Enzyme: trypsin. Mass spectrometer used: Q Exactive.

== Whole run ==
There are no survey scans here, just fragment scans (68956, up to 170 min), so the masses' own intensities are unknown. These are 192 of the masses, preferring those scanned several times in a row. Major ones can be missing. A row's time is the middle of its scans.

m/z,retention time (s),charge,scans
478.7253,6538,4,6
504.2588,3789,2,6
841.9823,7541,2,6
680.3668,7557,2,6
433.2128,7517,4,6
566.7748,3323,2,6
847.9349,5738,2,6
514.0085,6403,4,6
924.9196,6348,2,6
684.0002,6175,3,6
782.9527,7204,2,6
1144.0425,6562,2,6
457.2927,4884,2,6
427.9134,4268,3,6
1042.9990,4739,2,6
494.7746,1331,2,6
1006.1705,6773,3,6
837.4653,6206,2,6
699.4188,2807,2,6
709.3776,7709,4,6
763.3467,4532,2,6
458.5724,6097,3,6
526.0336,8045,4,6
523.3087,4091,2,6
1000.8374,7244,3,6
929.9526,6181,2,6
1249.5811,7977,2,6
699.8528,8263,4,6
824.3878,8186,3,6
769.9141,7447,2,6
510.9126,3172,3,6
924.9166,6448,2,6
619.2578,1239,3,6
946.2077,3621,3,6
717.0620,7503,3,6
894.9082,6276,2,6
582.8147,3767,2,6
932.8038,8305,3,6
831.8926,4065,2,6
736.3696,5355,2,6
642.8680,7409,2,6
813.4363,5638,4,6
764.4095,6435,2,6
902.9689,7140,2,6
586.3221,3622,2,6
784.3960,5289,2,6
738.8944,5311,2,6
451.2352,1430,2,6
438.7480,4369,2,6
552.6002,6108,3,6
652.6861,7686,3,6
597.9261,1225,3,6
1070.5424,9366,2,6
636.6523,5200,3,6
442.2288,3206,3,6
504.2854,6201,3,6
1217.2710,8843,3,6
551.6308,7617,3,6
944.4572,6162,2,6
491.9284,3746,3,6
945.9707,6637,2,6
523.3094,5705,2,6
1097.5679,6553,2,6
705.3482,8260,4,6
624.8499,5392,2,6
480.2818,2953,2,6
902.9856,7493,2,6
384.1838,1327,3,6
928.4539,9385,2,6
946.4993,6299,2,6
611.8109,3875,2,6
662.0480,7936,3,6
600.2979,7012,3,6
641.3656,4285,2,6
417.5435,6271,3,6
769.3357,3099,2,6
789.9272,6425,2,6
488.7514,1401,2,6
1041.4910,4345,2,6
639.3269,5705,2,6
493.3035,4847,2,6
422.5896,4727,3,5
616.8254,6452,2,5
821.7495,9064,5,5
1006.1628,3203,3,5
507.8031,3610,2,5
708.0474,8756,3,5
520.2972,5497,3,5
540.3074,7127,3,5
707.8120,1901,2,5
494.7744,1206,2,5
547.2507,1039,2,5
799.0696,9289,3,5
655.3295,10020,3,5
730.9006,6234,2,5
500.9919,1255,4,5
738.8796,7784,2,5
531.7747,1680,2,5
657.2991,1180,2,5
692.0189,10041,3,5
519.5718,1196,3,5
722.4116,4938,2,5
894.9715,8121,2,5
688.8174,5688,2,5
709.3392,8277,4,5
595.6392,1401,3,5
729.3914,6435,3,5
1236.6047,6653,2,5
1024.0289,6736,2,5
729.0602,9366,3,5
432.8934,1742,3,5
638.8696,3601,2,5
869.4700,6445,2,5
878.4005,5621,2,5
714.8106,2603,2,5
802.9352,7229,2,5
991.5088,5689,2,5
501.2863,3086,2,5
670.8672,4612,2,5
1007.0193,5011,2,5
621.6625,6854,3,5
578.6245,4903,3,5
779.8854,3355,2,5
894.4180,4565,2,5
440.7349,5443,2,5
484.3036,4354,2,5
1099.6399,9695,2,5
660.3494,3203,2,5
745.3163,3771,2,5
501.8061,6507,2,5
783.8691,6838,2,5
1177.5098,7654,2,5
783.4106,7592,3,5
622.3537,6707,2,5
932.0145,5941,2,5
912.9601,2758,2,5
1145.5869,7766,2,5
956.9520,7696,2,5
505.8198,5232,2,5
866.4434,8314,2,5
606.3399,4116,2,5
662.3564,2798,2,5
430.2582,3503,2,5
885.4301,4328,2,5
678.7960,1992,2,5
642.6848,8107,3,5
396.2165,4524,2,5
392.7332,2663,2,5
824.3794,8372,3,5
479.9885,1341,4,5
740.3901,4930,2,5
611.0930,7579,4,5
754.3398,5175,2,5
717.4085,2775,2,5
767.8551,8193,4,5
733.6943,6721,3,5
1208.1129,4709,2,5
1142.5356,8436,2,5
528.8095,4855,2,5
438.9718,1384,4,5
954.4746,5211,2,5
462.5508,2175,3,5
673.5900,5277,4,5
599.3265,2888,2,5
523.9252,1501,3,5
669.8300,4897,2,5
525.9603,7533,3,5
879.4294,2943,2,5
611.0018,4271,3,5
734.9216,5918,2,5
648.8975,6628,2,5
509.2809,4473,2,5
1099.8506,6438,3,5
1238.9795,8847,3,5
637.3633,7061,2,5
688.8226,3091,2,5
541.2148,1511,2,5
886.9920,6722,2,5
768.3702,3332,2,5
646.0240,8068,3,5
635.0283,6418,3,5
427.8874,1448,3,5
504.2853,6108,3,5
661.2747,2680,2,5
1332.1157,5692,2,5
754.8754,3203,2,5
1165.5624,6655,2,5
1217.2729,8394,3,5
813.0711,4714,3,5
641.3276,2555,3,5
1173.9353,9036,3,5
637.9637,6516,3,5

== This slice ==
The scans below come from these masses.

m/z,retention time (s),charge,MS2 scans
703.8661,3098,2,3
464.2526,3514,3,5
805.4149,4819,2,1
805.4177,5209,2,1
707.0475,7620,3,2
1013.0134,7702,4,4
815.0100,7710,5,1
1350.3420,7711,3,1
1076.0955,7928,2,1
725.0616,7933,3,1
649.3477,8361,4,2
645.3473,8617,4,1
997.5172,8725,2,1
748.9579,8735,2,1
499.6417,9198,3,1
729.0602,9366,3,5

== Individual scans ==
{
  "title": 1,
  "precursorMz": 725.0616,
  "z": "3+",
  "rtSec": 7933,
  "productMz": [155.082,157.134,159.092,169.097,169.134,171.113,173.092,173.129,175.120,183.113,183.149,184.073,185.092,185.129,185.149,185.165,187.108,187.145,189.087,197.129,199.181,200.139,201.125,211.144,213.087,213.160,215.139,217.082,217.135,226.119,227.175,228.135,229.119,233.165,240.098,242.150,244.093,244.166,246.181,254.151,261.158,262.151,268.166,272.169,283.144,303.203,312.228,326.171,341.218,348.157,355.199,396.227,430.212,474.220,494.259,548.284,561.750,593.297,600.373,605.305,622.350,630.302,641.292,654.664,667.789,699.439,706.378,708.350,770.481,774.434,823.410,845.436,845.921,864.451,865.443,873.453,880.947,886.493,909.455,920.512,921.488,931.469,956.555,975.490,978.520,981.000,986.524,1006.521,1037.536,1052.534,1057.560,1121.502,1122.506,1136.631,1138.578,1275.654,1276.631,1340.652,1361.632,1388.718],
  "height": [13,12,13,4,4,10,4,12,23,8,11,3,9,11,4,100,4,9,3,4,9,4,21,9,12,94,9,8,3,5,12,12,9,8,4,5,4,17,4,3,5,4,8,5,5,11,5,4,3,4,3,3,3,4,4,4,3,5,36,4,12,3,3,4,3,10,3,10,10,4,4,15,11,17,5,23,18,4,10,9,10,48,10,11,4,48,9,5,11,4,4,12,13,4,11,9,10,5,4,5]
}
Labelled peaks: {"internal TA-H2O": 155.082, "immonium W": 159.092, "internal VP-CO": 169.134, "internal AV": 171.113, "internal TA": 173.092, "internal VT-CO": 173.129, "internal VT-H2O": 183.113, "internal PS": 185.092, "a2": 185.165, "internal VP": 197.129, "internal VT": 201.125, "b2": 213.160, "y2": 246.181, "internal AVP": 268.166, "y3": 303.203, "b3": 312.228, "y7-H2O^2": 341.218, "internal AVPS": 355.199, "y6": 600.373, "y7": 699.439, "b7": 708.350, "y8": 770.481, "y15^2": 845.436, "y16^2": 880.947, "b9": 920.512, "y17^2": 931.469, "y9": 956.555, "y18^2": 981.000, "y19^2": 1037.536, "b10": 1057.560}
Peptide matches: {"VLVTASDVLHC[Carbamidomethyl]WAVPSLGVK with a sodium ion in place of a proton (+21.982 Da) (unlocalised)": "high"}

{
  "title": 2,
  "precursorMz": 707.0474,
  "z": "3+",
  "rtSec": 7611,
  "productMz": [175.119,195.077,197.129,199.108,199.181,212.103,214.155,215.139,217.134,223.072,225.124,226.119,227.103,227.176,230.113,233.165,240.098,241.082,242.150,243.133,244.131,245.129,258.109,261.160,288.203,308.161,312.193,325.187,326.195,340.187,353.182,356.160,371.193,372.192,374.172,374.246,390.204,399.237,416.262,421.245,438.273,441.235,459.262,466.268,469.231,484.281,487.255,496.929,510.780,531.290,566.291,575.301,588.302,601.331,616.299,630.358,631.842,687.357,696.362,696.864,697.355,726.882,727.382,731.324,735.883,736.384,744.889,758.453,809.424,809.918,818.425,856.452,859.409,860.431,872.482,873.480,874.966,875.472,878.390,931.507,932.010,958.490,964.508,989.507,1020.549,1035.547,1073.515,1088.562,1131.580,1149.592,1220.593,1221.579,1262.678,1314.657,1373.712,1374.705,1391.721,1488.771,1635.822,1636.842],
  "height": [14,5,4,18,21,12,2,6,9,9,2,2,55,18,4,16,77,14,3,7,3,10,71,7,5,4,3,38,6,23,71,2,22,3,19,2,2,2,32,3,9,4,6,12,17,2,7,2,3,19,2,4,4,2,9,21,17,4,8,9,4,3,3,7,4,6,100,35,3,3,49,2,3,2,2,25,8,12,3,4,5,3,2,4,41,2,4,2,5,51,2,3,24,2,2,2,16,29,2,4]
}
Labelled peaks: {"y1": 175.119, "internal PE-CO": 199.108, "internal II-CO": 199.181, "internal QI-CO": 214.155, "internal EI-CO": 215.139, "internal FP-CO": 217.134, "internal EI-H2O": 225.124, "internal PE": 227.103, "internal II": 227.176, "a2": 230.113, "internal IF-CO": 233.165, "b2-H2O": 240.098, "b2-NH3": 241.082, "internal QI": 242.150, "internal EI": 243.133, "internal DK": 244.131, "internal FP": 245.129, "b2": 258.109, "internal IF": 261.160, "y2": 288.203, "internal PEI": 340.187, "b3-H2O": 353.182, "internal FPE-H2O": 356.160, "b3": 371.193, "internal IEF-H2O": 372.192, "internal FPE": 374.172, "internal IIF": 374.246, "internal IEF": 390.204, "y3-NH3": 399.237, "y3": 416.262, "b4-H2O": 466.268, "internal PEIE": 469.231, "b4": 484.281, "internal IFPE": 487.255, "y8^2": 510.780, "y4": 531.290, "y9-H2O^2": 566.291, "y9^2": 575.301, "internal PEIEF": 616.299, "y5": 630.358, "y10^2": 631.842, "y11-H2O^2": 687.357, "y11^2": 696.362, "y11^2 isotope": 696.864, "internal PEIEFD": 731.324, "y12-H2O^2": 735.883, "b12-H2O^2": 736.384, "y12^2": 744.889, "y6": 758.453, "y13-H2O^2": 809.424, "y13-NH3^2": 809.918, "y13^2": 818.425, "y7-NH3": 856.452, "y7": 873.480, "y14^2": 874.966, "y14^2 isotope": 875.472, "y15^2": 931.507, "y15^2 isotope": 932.010, "y8": 1020.549, "y9-H2O": 1131.580, "y9": 1149.592, "y10": 1262.678, "y11-H2O": 1373.712, "y11-H2O isotope": 1374.705, "y11": 1391.721, "y12": 1488.771}
Peptide matches: {"EQIIFPEIEFDKVDQIR": "very high"}

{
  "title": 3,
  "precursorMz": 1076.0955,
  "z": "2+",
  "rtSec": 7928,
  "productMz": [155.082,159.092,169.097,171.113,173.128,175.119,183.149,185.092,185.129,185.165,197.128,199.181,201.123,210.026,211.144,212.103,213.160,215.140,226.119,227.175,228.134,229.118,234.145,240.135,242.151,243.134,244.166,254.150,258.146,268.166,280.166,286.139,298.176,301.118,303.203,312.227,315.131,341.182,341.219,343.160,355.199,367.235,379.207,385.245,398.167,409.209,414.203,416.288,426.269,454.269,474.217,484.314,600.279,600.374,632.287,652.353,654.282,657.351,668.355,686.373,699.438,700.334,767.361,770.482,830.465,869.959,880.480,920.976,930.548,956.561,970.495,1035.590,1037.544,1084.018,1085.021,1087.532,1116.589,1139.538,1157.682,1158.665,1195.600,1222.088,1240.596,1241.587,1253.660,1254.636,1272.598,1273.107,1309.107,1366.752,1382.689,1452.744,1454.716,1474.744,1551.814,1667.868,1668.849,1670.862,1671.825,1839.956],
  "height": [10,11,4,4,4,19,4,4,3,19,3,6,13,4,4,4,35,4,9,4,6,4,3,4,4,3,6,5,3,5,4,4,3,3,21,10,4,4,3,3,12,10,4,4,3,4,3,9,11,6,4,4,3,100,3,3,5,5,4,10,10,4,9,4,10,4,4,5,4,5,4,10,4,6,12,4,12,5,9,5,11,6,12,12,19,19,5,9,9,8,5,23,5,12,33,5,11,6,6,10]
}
Compared with scan 1, the neutral mass is about 21.99 Da lighter. Recurring here: that scan's b2, b3, y3, y6, y7, y8 and y9. Shifted by that mass, divided by the ion's charge: scan 1's b7 to 686.373, b10 to 1035.590, y16^2 to 869.959.
Labelled peaks: {"immonium W": 159.092, "internal AV": 171.113, "internal VT-CO": 173.128, "internal PS": 185.092, "a2": 185.165, "internal VP": 197.128, "internal VT": 201.123, "b2": 213.160, "internal SLG-H2O": 240.135, "internal SLG": 258.146, "internal AVP": 268.166, "internal PSL-H2O": 280.166, "internal PSL": 298.176, "y3": 303.203, "b3": 312.227, "internal AVPS": 355.199, "internal LVTA": 385.245, "y4": 416.288, "internal PSLGV": 454.269, "b5": 484.314, "y6": 600.374, "b7-H2O": 668.355, "b7": 686.373, "y7": 699.438, "y8": 770.482, "y16^2": 869.959, "y9": 956.561, "b10": 1035.590, "y10": 1116.589, "b11": 1195.600, "y11": 1253.660, "y12": 1366.752, "b13": 1452.744, "b14": 1551.814, "y15": 1667.868, "y17": 1839.956}
Peptide matches: {"VLVTASDVLHC[Carbamidomethyl]WAVPSLGVK": "very high"}

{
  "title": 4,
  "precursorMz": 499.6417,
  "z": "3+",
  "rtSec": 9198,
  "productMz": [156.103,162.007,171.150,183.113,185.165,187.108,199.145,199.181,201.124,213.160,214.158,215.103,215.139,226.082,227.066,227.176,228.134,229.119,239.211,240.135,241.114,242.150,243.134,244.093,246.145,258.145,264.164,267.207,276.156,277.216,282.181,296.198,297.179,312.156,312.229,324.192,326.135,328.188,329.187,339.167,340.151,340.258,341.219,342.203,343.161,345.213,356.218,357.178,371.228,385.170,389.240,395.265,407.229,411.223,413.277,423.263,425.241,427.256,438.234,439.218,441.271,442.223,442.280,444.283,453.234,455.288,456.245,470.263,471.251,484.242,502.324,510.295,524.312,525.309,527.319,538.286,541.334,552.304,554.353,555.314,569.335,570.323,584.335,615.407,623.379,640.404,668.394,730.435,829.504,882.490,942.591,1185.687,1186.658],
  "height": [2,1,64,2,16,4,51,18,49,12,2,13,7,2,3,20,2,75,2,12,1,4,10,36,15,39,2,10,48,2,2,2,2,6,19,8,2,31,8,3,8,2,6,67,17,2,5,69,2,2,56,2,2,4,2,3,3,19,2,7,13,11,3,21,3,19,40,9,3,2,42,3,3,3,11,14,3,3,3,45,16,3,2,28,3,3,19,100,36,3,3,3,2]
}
Labelled peaks: {"a2": 171.150, "internal VI-CO": 185.165, "internal VD-CO": 187.108, "b2": 199.145, "internal IL-CO": 199.181, "internal ID-CO": 201.124, "internal VI": 213.160, "internal VD": 215.103, "internal IE-CO": 215.139, "internal IL": 227.176, "internal ID": 229.119, "internal QL": 242.150, "internal IE": 243.134, "internal DQ": 244.093, "y2-H2O": 258.145, "y2": 276.156, "b3": 312.229, "internal VID": 328.188, "internal ILI": 340.258, "internal QLV": 341.219, "internal DIL": 342.203, "internal LIE": 356.218, "internal IDQ": 357.178, "y3-H2O": 371.228, "y3": 389.240, "b4": 427.256, "internal LVDI": 441.271, "internal DILI": 455.288, "internal VIDQ": 456.245, "internal IDQL": 470.263, "y4": 502.324, "y9-NH3^2": 527.319, "b5-NH3": 538.286, "b5": 555.314, "y10-H2O^2": 584.335, "y5": 615.407, "a6": 640.404, "b6": 668.394, "y6": 730.435, "y7": 829.504, "b8": 882.490, "y8": 942.591}
Peptide matches: {"VVIDQLVDILIEK": "very high"}

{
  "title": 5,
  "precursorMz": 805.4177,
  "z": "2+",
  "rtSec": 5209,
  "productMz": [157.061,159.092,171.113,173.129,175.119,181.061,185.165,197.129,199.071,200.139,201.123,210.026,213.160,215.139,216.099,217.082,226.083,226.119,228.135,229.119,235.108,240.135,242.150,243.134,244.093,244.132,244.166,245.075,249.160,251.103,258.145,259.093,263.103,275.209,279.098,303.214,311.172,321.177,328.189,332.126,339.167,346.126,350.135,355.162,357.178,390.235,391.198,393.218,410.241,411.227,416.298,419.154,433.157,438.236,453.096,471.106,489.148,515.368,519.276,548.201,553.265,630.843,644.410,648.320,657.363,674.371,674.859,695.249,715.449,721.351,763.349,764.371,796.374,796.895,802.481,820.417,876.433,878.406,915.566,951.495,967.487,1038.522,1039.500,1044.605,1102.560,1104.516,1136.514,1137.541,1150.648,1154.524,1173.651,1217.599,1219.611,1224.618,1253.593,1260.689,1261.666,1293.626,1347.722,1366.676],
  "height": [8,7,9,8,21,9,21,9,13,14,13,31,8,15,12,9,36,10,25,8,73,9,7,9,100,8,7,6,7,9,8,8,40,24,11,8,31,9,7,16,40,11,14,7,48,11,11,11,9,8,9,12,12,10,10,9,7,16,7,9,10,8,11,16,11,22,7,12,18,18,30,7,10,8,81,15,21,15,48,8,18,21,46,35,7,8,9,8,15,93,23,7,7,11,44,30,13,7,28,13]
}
Labelled peaks: {"a2": 235.108, "b2": 263.103, "y2": 303.214, "b3-H2O": 332.126, "internal SEE": 346.126, "b3": 350.135, "y3": 416.298, "b4-H2O": 419.154, "internal SSEE": 433.157, "y4": 515.368, "b5-H2O": 548.201, "y11^2": 630.843, "y5": 644.410, "b6": 695.249, "y6": 715.449, "p-NH3^2": 796.895, "y7": 802.481, "y8": 915.566, "y9": 1044.605, "y10": 1173.651, "y11": 1260.689, "y12": 1347.722}
Peptide matches: {"DFSSEEISAEVLRK": "very high"}

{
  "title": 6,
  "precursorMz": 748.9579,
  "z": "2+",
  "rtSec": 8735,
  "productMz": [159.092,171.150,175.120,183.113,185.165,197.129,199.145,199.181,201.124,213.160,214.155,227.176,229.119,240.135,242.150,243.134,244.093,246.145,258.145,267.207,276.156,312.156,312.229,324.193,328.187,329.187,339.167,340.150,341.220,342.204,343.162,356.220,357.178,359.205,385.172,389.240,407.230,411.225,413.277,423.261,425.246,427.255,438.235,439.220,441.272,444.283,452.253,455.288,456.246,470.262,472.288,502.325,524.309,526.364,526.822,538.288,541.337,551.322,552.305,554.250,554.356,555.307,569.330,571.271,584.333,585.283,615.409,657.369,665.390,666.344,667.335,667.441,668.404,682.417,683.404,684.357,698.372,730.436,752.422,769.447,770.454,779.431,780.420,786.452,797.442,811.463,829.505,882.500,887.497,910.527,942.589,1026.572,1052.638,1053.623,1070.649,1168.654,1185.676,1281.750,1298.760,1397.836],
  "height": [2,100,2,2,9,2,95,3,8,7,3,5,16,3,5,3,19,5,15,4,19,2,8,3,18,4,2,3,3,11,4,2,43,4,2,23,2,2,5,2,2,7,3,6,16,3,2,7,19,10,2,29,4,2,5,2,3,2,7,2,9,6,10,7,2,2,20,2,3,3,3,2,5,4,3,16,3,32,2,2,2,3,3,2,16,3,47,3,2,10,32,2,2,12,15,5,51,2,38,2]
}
Same neutral mass as scan 4, at another charge, but 8 min earlier. Recurring here: that scan's b8, y2, y3, y4, y5, y6, y7 and y8.
Labelled peaks: {"a2": 171.150, "internal VI-CO": 185.165, "b2": 199.145, "internal IL-CO": 199.181, "internal ID-CO": 201.124, "internal VI": 213.160, "internal QL-CO": 214.155, "internal IL": 227.176, "internal ID": 229.119, "internal QL": 242.150, "internal IE": 243.134, "internal DQ": 244.093, "y2-H2O": 258.145, "y2": 276.156, "b3": 312.229, "internal VID": 328.187, "internal QLV": 341.220, "internal DIL": 342.204, "internal LIE": 356.220, "internal IDQ": 357.178, "y3": 389.240, "b4": 427.255, "internal LVDI": 441.272, "internal DILI": 455.288, "internal VIDQ": 456.246, "internal IDQL": 470.262, "y4": 502.325, "y9-H2O^2": 526.822, "b5-NH3": 538.288, "y10-H2O^2": 584.333, "y5": 615.409, "b6": 668.404, "y6": 730.436, "y7": 829.505, "b8": 882.500, "y8": 942.589, "y9-H2O": 1052.638, "y9-NH3": 1053.623, "y9": 1070.649, "y10-NH3": 1168.654, "y10": 1185.676, "y11": 1298.760, "y12": 1397.836}
Peptide matches: {"VVIDQLVDILIEK": "very high"}

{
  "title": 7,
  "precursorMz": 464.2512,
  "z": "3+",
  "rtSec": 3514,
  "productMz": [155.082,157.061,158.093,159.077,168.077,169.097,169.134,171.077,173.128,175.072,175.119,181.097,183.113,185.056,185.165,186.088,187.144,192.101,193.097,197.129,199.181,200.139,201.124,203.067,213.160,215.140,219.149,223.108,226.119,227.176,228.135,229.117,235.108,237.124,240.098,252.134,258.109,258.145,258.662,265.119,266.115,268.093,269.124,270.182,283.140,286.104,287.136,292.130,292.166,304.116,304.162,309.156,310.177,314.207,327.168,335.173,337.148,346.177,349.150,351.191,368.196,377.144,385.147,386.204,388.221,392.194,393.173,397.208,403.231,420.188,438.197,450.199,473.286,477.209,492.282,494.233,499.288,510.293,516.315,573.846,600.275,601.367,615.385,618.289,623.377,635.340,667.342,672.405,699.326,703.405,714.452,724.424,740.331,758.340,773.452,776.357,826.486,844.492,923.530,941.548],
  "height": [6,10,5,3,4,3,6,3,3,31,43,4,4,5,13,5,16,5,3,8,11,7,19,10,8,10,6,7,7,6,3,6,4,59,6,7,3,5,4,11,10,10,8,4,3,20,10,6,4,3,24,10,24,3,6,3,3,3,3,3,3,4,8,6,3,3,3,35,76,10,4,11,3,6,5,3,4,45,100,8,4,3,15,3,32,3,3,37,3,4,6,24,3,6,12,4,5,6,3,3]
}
Labelled peaks: {"internal GP": 155.082, "y1-NH3": 158.093, "internal TG": 159.077, "internal PA": 169.097, "y1": 175.119, "internal VI-CO": 185.165, "internal QG": 186.088, "internal VE-CO": 201.124, "internal VI": 213.160, "internal GPA": 226.119, "internal VE": 229.117, "a2": 237.124, "internal TGV": 258.145, "y4^2": 258.662, "b2": 265.119, "internal GVI": 270.182, "internal QGP": 283.140, "y2-NH3": 287.136, "internal YQ": 292.130, "y2": 304.162, "internal GPAT": 327.168, "internal YQG": 349.150, "y3-NH3": 386.204, "b3": 393.173, "y3": 403.231, "b4": 450.199, "y4-NH3": 499.288, "y4": 516.315, "b6-H2O": 600.275, "y5": 615.385, "b6": 618.289, "y6": 672.405, "y7": 773.452, "b8": 776.357, "y8-H2O": 826.486, "y8": 844.492, "y9-H2O": 923.530, "y9": 941.548}
Peptide matches: {"TYQGPATGVIVER": "very high"}

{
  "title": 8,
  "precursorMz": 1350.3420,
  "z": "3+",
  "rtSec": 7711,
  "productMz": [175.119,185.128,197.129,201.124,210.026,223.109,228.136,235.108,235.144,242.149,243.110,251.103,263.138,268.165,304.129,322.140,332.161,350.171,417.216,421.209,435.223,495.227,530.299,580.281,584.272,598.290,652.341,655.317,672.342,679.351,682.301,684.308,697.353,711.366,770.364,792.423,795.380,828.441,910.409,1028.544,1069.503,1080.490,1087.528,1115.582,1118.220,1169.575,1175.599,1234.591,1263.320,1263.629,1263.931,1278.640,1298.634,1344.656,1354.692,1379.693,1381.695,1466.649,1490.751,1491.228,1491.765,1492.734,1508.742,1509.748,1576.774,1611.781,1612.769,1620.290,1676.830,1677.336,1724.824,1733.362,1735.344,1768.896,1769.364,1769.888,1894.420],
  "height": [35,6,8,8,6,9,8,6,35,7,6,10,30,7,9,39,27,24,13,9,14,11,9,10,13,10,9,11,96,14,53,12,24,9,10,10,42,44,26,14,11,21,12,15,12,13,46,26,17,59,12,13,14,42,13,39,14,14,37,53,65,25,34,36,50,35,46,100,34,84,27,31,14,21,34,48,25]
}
Labelled peaks: {"y1": 175.119, "internal AL": 185.128, "internal VP": 197.129, "internal LS": 201.124, "internal SY-CO": 223.109, "internal LN": 228.136, "internal YA": 235.108, "a2": 235.144, "internal GNA": 243.110, "internal SY": 251.103, "b2": 263.138, "internal VPA": 268.165, "internal SYA-H2O": 304.129, "internal SYA": 322.140, "b3-H2O": 332.161, "b3": 350.171, "y4": 417.216, "internal VSYA": 421.209, "internal SYAL": 435.223, "b4-H2O": 495.227, "b5": 584.272, "y7-NH3": 655.317, "y7": 672.342, "b6-H2O": 679.351, "b6": 697.353, "b7-H2O": 792.423, "y9": 828.441, "y11": 1028.544, "b10": 1069.503, "y12": 1115.582, "y22^2": 1175.599, "y13": 1278.640, "p-NH3^3": 1344.656, "y14": 1379.693, "y28^2": 1490.751, "y15": 1508.742, "y15 isotope": 1509.748, "y30^2": 1576.774, "y31-NH3^2": 1611.781, "y31^2": 1620.290, "y32^2": 1676.830, "y32^2 isotope": 1677.336, "y33-NH3^2": 1724.824, "y33^2": 1733.362, "y34^2": 1768.896}
Peptide matches: {"YVSYALLSGDSSVLEDRC[Carbamidomethyl]LNGLKETYSSLGVPASGNAR": "high"}

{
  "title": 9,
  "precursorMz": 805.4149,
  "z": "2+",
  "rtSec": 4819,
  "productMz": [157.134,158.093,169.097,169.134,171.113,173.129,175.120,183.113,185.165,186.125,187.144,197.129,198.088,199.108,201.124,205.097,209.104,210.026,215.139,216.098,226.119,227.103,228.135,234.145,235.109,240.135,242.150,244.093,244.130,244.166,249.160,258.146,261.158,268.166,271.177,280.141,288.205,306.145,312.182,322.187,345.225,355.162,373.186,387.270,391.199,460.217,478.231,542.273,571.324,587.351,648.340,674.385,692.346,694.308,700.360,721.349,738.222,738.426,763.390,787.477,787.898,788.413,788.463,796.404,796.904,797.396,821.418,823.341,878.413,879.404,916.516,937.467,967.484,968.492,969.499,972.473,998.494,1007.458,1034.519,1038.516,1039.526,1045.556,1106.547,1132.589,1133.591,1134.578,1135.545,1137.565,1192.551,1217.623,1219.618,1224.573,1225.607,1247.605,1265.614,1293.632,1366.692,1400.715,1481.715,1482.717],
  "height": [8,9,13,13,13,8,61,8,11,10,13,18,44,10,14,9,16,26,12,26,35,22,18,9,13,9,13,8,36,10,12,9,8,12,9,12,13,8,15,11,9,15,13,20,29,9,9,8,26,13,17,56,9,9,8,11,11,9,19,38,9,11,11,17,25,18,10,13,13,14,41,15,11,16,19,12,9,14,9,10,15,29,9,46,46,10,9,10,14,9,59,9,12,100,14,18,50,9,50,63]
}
Labelled peaks: {"y1-NH3": 158.093, "y1": 175.120, "b2-H2O": 226.119, "b2-NH3": 227.103, "b2": 244.130, "y2-NH3": 271.177, "y2": 288.205, "b3-H2O": 373.186, "y3": 387.270, "b3": 391.199, "b4-H2O": 460.217, "b4": 478.231, "y5": 587.351, "y6": 674.385, "b6": 694.308, "y7": 787.477, "p-H2O^2": 796.404, "p-NH3^2": 796.904, "b7": 823.341, "y8": 916.516, "y9": 1045.556, "y10": 1132.589, "y10 isotope": 1133.591, "y11": 1219.618, "y12": 1366.692, "y13": 1481.715, "y13 isotope": 1482.717}
Peptide matches: {"KDFSSEEISAEVLR": "very high"}

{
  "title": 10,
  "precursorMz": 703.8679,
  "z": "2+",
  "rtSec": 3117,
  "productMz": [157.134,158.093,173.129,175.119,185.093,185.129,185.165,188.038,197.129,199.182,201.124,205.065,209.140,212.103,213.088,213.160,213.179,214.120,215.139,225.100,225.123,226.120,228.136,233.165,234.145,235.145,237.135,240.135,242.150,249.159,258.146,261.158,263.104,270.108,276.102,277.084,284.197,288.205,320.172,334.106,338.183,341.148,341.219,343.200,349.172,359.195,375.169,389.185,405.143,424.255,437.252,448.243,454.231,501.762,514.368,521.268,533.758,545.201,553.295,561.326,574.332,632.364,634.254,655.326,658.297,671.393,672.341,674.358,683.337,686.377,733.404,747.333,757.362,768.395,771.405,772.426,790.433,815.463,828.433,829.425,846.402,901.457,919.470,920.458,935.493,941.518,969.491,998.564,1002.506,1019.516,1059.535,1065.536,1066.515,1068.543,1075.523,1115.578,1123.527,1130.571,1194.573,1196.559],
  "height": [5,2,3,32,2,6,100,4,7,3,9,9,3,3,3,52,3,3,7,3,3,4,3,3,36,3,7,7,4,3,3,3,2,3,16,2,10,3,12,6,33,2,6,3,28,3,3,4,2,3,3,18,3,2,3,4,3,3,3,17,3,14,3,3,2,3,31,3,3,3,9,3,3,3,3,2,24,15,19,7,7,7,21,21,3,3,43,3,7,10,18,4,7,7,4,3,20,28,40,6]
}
Labelled peaks: {"internal IA-CO": 157.134, "internal IA": 185.129, "a2": 185.165, "internal GM[Oxidation]": 205.065, "b2": 213.160, "y2": 234.145, "internal IAG": 242.150, "internal AGM[Oxidation]": 276.102, "internal M[Oxidation]E": 277.084, "b3": 284.197, "internal GM[Oxidation]E": 334.106, "b4": 341.219, "internal GTAL": 343.200, "y3": 349.172, "internal IAGM[Oxidation]": 389.185, "internal AGM[Oxidation]E": 405.143, "b5-CH4SO": 424.255, "y4": 448.243, "y10-CH4SO^2": 501.762, "y10^2": 533.758, "b6-CH4SO": 553.295, "y5": 561.326, "y6": 632.364, "y7": 733.404, "b8-H2O": 757.362, "y8-H2O": 772.426, "y8": 790.433, "b9": 846.402, "y9-H2O": 901.457, "y9": 919.470, "y10-CH4SO": 1002.506, "y11-CH4SO": 1059.535, "y10": 1066.515, "y11": 1123.527, "y12-CH4SO": 1130.571, "y12": 1194.573}
Peptide matches: {"VIAGM[Oxidation]EGTALVDSK": "very high"}

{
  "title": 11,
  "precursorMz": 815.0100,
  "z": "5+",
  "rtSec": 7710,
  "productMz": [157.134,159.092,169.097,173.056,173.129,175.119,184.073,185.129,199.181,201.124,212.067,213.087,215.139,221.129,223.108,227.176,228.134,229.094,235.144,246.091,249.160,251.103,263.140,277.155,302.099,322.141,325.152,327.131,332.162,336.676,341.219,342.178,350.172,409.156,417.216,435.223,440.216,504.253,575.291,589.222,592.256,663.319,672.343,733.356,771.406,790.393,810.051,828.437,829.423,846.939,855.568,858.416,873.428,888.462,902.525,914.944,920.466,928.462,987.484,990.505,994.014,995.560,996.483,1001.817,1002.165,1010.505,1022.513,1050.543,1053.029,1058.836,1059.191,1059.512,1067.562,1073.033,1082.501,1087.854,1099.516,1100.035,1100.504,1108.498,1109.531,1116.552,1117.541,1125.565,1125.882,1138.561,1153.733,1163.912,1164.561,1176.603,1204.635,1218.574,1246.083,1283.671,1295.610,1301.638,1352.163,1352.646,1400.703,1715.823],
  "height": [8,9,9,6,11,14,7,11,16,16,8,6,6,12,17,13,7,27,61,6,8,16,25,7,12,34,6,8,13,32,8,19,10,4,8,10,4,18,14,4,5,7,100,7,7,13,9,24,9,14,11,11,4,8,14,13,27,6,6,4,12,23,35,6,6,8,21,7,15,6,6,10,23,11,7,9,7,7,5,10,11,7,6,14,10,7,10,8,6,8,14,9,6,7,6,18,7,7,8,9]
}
Labelled peaks: {"y1": 175.119, "a2": 235.144, "b2": 263.140, "internal SYA": 322.141, "b3-H2O": 332.162, "y7^2": 336.676, "b3": 350.172, "internal SYAL": 435.223, "y5": 504.253, "y6": 575.291, "y7": 672.343, "y8": 771.406, "y9": 828.437, "b17^2": 928.462, "y30^3": 1058.836, "y31^3": 1087.854, "y21-NH3^2": 1100.035}
Peptide matches: {"YVSYALLSGDSSVLEDRC[Carbamidomethyl]LNGLKETYSSLGVPASGNAR with a sodium ion in place of a proton (+21.982 Da) (unlocalised)": "low"}

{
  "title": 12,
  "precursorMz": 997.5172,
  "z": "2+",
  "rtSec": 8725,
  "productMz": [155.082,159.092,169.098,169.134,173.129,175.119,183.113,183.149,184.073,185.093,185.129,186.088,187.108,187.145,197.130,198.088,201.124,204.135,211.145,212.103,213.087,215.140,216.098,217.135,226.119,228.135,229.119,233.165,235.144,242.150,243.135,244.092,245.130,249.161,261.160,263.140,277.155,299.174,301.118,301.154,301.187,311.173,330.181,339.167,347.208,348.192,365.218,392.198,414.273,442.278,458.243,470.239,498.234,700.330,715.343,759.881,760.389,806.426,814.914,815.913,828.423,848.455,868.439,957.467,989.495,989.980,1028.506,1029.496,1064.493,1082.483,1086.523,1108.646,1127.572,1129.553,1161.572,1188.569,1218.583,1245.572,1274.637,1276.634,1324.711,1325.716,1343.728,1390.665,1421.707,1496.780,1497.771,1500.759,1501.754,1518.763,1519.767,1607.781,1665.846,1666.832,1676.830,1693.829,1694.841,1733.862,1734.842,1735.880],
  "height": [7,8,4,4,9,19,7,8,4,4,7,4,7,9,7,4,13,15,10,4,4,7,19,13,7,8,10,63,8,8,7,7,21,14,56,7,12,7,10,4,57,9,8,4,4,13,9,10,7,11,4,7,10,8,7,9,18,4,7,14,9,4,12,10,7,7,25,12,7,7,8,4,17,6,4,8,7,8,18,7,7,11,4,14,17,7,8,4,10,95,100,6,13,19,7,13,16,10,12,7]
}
Labelled peaks: {"y2-NH3": 187.108, "y2": 204.135, "a2": 233.165, "b2": 261.160, "y3": 301.187, "b3-H2O": 330.181, "b3": 348.192, "internal PFF": 392.198, "b4-H2O": 458.243, "y14^2": 759.881, "y15-H2O^2": 814.914, "y9": 957.467, "y10": 1028.506, "y11": 1127.572, "b10": 1188.569, "y12": 1274.637, "y13": 1421.707, "y14-H2O": 1500.759, "y14-NH3": 1501.754, "y14": 1518.763, "y14 isotope": 1519.767, "b15": 1693.829, "b15 isotope": 1694.841, "y16": 1733.862}
Peptide matches: {"FLSQPFFVAEIFTGSPGK plus a sodium ion in place of a proton (+21.982 Da), site not determined": "high"}

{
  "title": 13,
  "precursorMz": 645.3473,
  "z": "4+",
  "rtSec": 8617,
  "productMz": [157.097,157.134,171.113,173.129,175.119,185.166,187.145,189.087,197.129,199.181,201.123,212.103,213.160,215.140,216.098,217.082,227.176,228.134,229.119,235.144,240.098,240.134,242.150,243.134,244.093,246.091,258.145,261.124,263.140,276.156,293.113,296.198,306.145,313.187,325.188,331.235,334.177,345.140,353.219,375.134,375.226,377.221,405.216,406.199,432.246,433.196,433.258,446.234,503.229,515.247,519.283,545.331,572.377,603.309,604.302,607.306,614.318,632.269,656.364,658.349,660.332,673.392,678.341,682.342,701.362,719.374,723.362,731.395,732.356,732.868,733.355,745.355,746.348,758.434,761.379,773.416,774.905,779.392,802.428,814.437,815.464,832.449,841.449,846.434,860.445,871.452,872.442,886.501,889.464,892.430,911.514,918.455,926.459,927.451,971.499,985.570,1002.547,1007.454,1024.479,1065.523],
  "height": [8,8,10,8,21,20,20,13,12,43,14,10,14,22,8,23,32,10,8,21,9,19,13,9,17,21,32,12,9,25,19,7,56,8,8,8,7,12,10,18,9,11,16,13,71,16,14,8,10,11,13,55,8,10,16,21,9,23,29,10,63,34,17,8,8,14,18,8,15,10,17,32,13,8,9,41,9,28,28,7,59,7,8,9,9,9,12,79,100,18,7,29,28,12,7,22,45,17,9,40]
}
Labelled peaks: {"b2": 246.091, "y2-H2O": 258.145, "y2": 276.156, "internal SEQ": 345.140, "b3": 375.134, "y3": 375.226, "y4": 432.246, "b4": 503.229, "y5": 545.331, "b5": 632.269, "y6-NH3": 656.364, "y6": 673.392, "b12-H2O^2": 723.362, "b12^2": 732.356, "b6": 745.355, "y7": 802.428, "y8-H2O": 871.452, "y8-NH3": 872.442, "y8": 889.464, "b7": 892.430, "y9": 1002.547, "b8": 1007.454}
Peptide matches: {"MNEKEIFDKVQTIISEQLGVEK": "very high"}

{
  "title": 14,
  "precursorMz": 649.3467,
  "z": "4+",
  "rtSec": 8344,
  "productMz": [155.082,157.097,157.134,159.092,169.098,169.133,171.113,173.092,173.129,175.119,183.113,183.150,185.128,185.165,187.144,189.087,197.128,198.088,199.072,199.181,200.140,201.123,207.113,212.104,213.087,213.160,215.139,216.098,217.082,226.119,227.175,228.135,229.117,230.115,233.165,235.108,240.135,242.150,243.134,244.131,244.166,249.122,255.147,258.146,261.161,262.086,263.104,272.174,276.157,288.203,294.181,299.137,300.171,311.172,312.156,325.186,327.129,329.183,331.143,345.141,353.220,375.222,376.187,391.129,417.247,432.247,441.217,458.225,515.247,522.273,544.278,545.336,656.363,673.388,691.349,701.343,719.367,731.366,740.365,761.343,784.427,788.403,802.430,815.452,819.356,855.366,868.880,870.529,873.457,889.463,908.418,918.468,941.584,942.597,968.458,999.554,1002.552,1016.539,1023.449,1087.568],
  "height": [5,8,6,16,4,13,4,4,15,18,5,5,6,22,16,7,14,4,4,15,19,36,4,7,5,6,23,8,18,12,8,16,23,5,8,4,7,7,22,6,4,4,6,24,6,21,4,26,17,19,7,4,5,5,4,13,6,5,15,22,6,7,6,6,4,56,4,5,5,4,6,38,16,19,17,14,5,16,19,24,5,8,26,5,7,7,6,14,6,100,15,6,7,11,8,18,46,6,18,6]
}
Compared with scan 13, this peptide measures about 16.00 Da heavier. Shared peaks include scan 13's y2, y3, y4, y5, y6, y7, y8 and y9. Shifted by that mass: that scan's b2 to 262.086, b3 to 391.129, b6 to 761.343, b7 to 908.418, b8 to 1023.449.
Labelled peaks: {"b2-CH4SO": 198.088, "y2-H2O": 258.146, "b2": 262.086, "y2": 276.157, "internal VQT-H2O": 311.172, "b3-CH4SO": 327.129, "internal VQT": 329.183, "internal SEQ": 345.141, "y3": 375.222, "internal IFD": 376.187, "b3": 391.129, "y4": 432.247, "internal ISEQ": 458.225, "y5": 545.336, "y6-NH3": 656.363, "y6": 673.388, "b12-H2O^2": 731.366, "b12^2": 740.365, "b6": 761.343, "y7-H2O": 784.427, "b13-NH3^2": 788.403, "y7": 802.430, "y8": 889.463, "b7": 908.418, "y9": 1002.552, "b8": 1023.449}
Peptide matches: {"M[Oxidation]NEKEIFDKVQTIISEQLGVEK": "very high"}

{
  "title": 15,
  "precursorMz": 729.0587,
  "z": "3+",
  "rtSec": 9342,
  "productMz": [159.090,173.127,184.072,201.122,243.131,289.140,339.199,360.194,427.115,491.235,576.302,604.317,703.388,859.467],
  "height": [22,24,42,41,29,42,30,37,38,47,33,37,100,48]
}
Labelled peaks: {"a2": 173.127, "b2": 201.122, "internal LE": 243.131, "y4": 360.194, "y5": 491.235, "y6": 604.317, "y7": 703.388, "y9": 859.467}
Peptide matches: {"TVGIALNLESDNVGVVLMGAGR": "high"}

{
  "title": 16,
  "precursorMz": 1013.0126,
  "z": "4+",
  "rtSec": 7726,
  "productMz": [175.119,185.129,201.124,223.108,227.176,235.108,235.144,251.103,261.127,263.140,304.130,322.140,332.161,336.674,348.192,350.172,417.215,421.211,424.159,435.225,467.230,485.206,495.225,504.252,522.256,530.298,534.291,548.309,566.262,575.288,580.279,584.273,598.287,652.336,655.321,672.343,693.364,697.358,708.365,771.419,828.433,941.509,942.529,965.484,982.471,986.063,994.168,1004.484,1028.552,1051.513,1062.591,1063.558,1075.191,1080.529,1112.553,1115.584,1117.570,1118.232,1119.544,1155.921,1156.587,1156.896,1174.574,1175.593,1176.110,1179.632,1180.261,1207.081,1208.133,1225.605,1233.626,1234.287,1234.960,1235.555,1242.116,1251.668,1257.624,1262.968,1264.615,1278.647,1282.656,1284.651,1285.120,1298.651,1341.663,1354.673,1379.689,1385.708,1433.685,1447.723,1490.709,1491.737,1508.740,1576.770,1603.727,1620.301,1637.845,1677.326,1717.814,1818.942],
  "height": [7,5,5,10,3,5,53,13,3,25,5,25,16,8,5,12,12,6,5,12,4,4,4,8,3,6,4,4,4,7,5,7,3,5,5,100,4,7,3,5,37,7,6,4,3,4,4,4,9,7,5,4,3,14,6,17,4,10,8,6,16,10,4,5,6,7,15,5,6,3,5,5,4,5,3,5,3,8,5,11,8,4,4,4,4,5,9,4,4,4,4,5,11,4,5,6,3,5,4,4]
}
The same neutral mass as scan 8, in a different charge state and at about the same time. The peaks in common include scan 8's y11, y12, y13, y14, y15, y22^2, y30^2 and y31^2.
Labelled peaks: {"y1": 175.119, "internal AL": 185.129, "internal LS": 201.124, "internal SY-CO": 223.108, "internal LL": 227.176, "internal YA": 235.108, "a2": 235.144, "internal SY": 251.103, "b2": 263.140, "internal SYA-H2O": 304.130, "internal SYA": 322.140, "b3-H2O": 332.161, "y7^2": 336.674, "internal YAL": 348.192, "b3": 350.172, "y4": 417.215, "internal VSYA": 421.211, "internal SYAL": 435.225, "b4-H2O": 495.225, "y5": 504.252, "internal KETY": 522.256, "b5-H2O": 566.262, "y6": 575.288, "b5": 584.273, "y7-NH3": 655.321, "y7": 672.343, "b6": 697.358, "y8": 771.419, "y9": 828.433, "y10": 941.509, "y28^3": 994.168, "y11": 1028.552, "y30^3": 1051.513, "y31^3": 1080.529, "y12": 1115.584, "y32^3": 1118.232, "y33^3": 1155.921, "y22^2": 1175.593, "b22^2": 1207.081, "y36^3": 1262.968, "y13": 1278.647, "y14": 1379.689, "y15-H2O": 1490.709, "y15": 1508.740, "y30^2": 1576.770, "y31^2": 1620.301}
Peptide matches: {"YVSYALLSGDSSVLEDRC[Carbamidomethyl]LNGLKETYSSLGVPASGNAR": "very high"}

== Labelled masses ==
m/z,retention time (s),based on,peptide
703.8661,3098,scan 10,VIAGM[Oxidation]EGTALVDSK
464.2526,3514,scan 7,TYQGPATGVIVER
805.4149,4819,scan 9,KDFSSEEISAEVLR
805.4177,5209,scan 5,DFSSEEISAEVLRK
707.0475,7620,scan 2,EQIIFPEIEFDKVDQIR
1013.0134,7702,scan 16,YVSYALLSGDSSVLEDRC[Carbamidomethyl]LNGLKETYSSLGVPASGNAR
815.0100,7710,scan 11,YVSYALLSGDSSVLEDRC[Carbamidomethyl]LNGLKETYSSLGVPASGNAR with a sodium ion in place of a proton (+21.982 Da); the site is not settled (only a guess)
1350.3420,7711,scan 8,YVSYALLSGDSSVLEDRC[Carbamidomethyl]LNGLKETYSSLGVPASGNAR
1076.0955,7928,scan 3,VLVTASDVLHC[Carbamidomethyl]WAVPSLGVK
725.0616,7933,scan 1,VLVTASDVLHC[Carbamidomethyl]WAVPSLGVK with a sodium ion in place of a proton (+21.982 Da) (unlocalised)
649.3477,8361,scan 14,M[Oxidation]NEKEIFDKVQTIISEQLGVEK
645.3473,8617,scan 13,MNEKEIFDKVQTIISEQLGVEK
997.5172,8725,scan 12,"FLSQPFFVAEIFTGSPGK, carrying a sodium ion in place of a proton (+21.982 Da) at an undetermined site"
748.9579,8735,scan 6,VVIDQLVDILIEK
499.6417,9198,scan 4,VVIDQLVDILIEK
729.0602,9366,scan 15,TVGIALNLESDNVGVVLMGAGR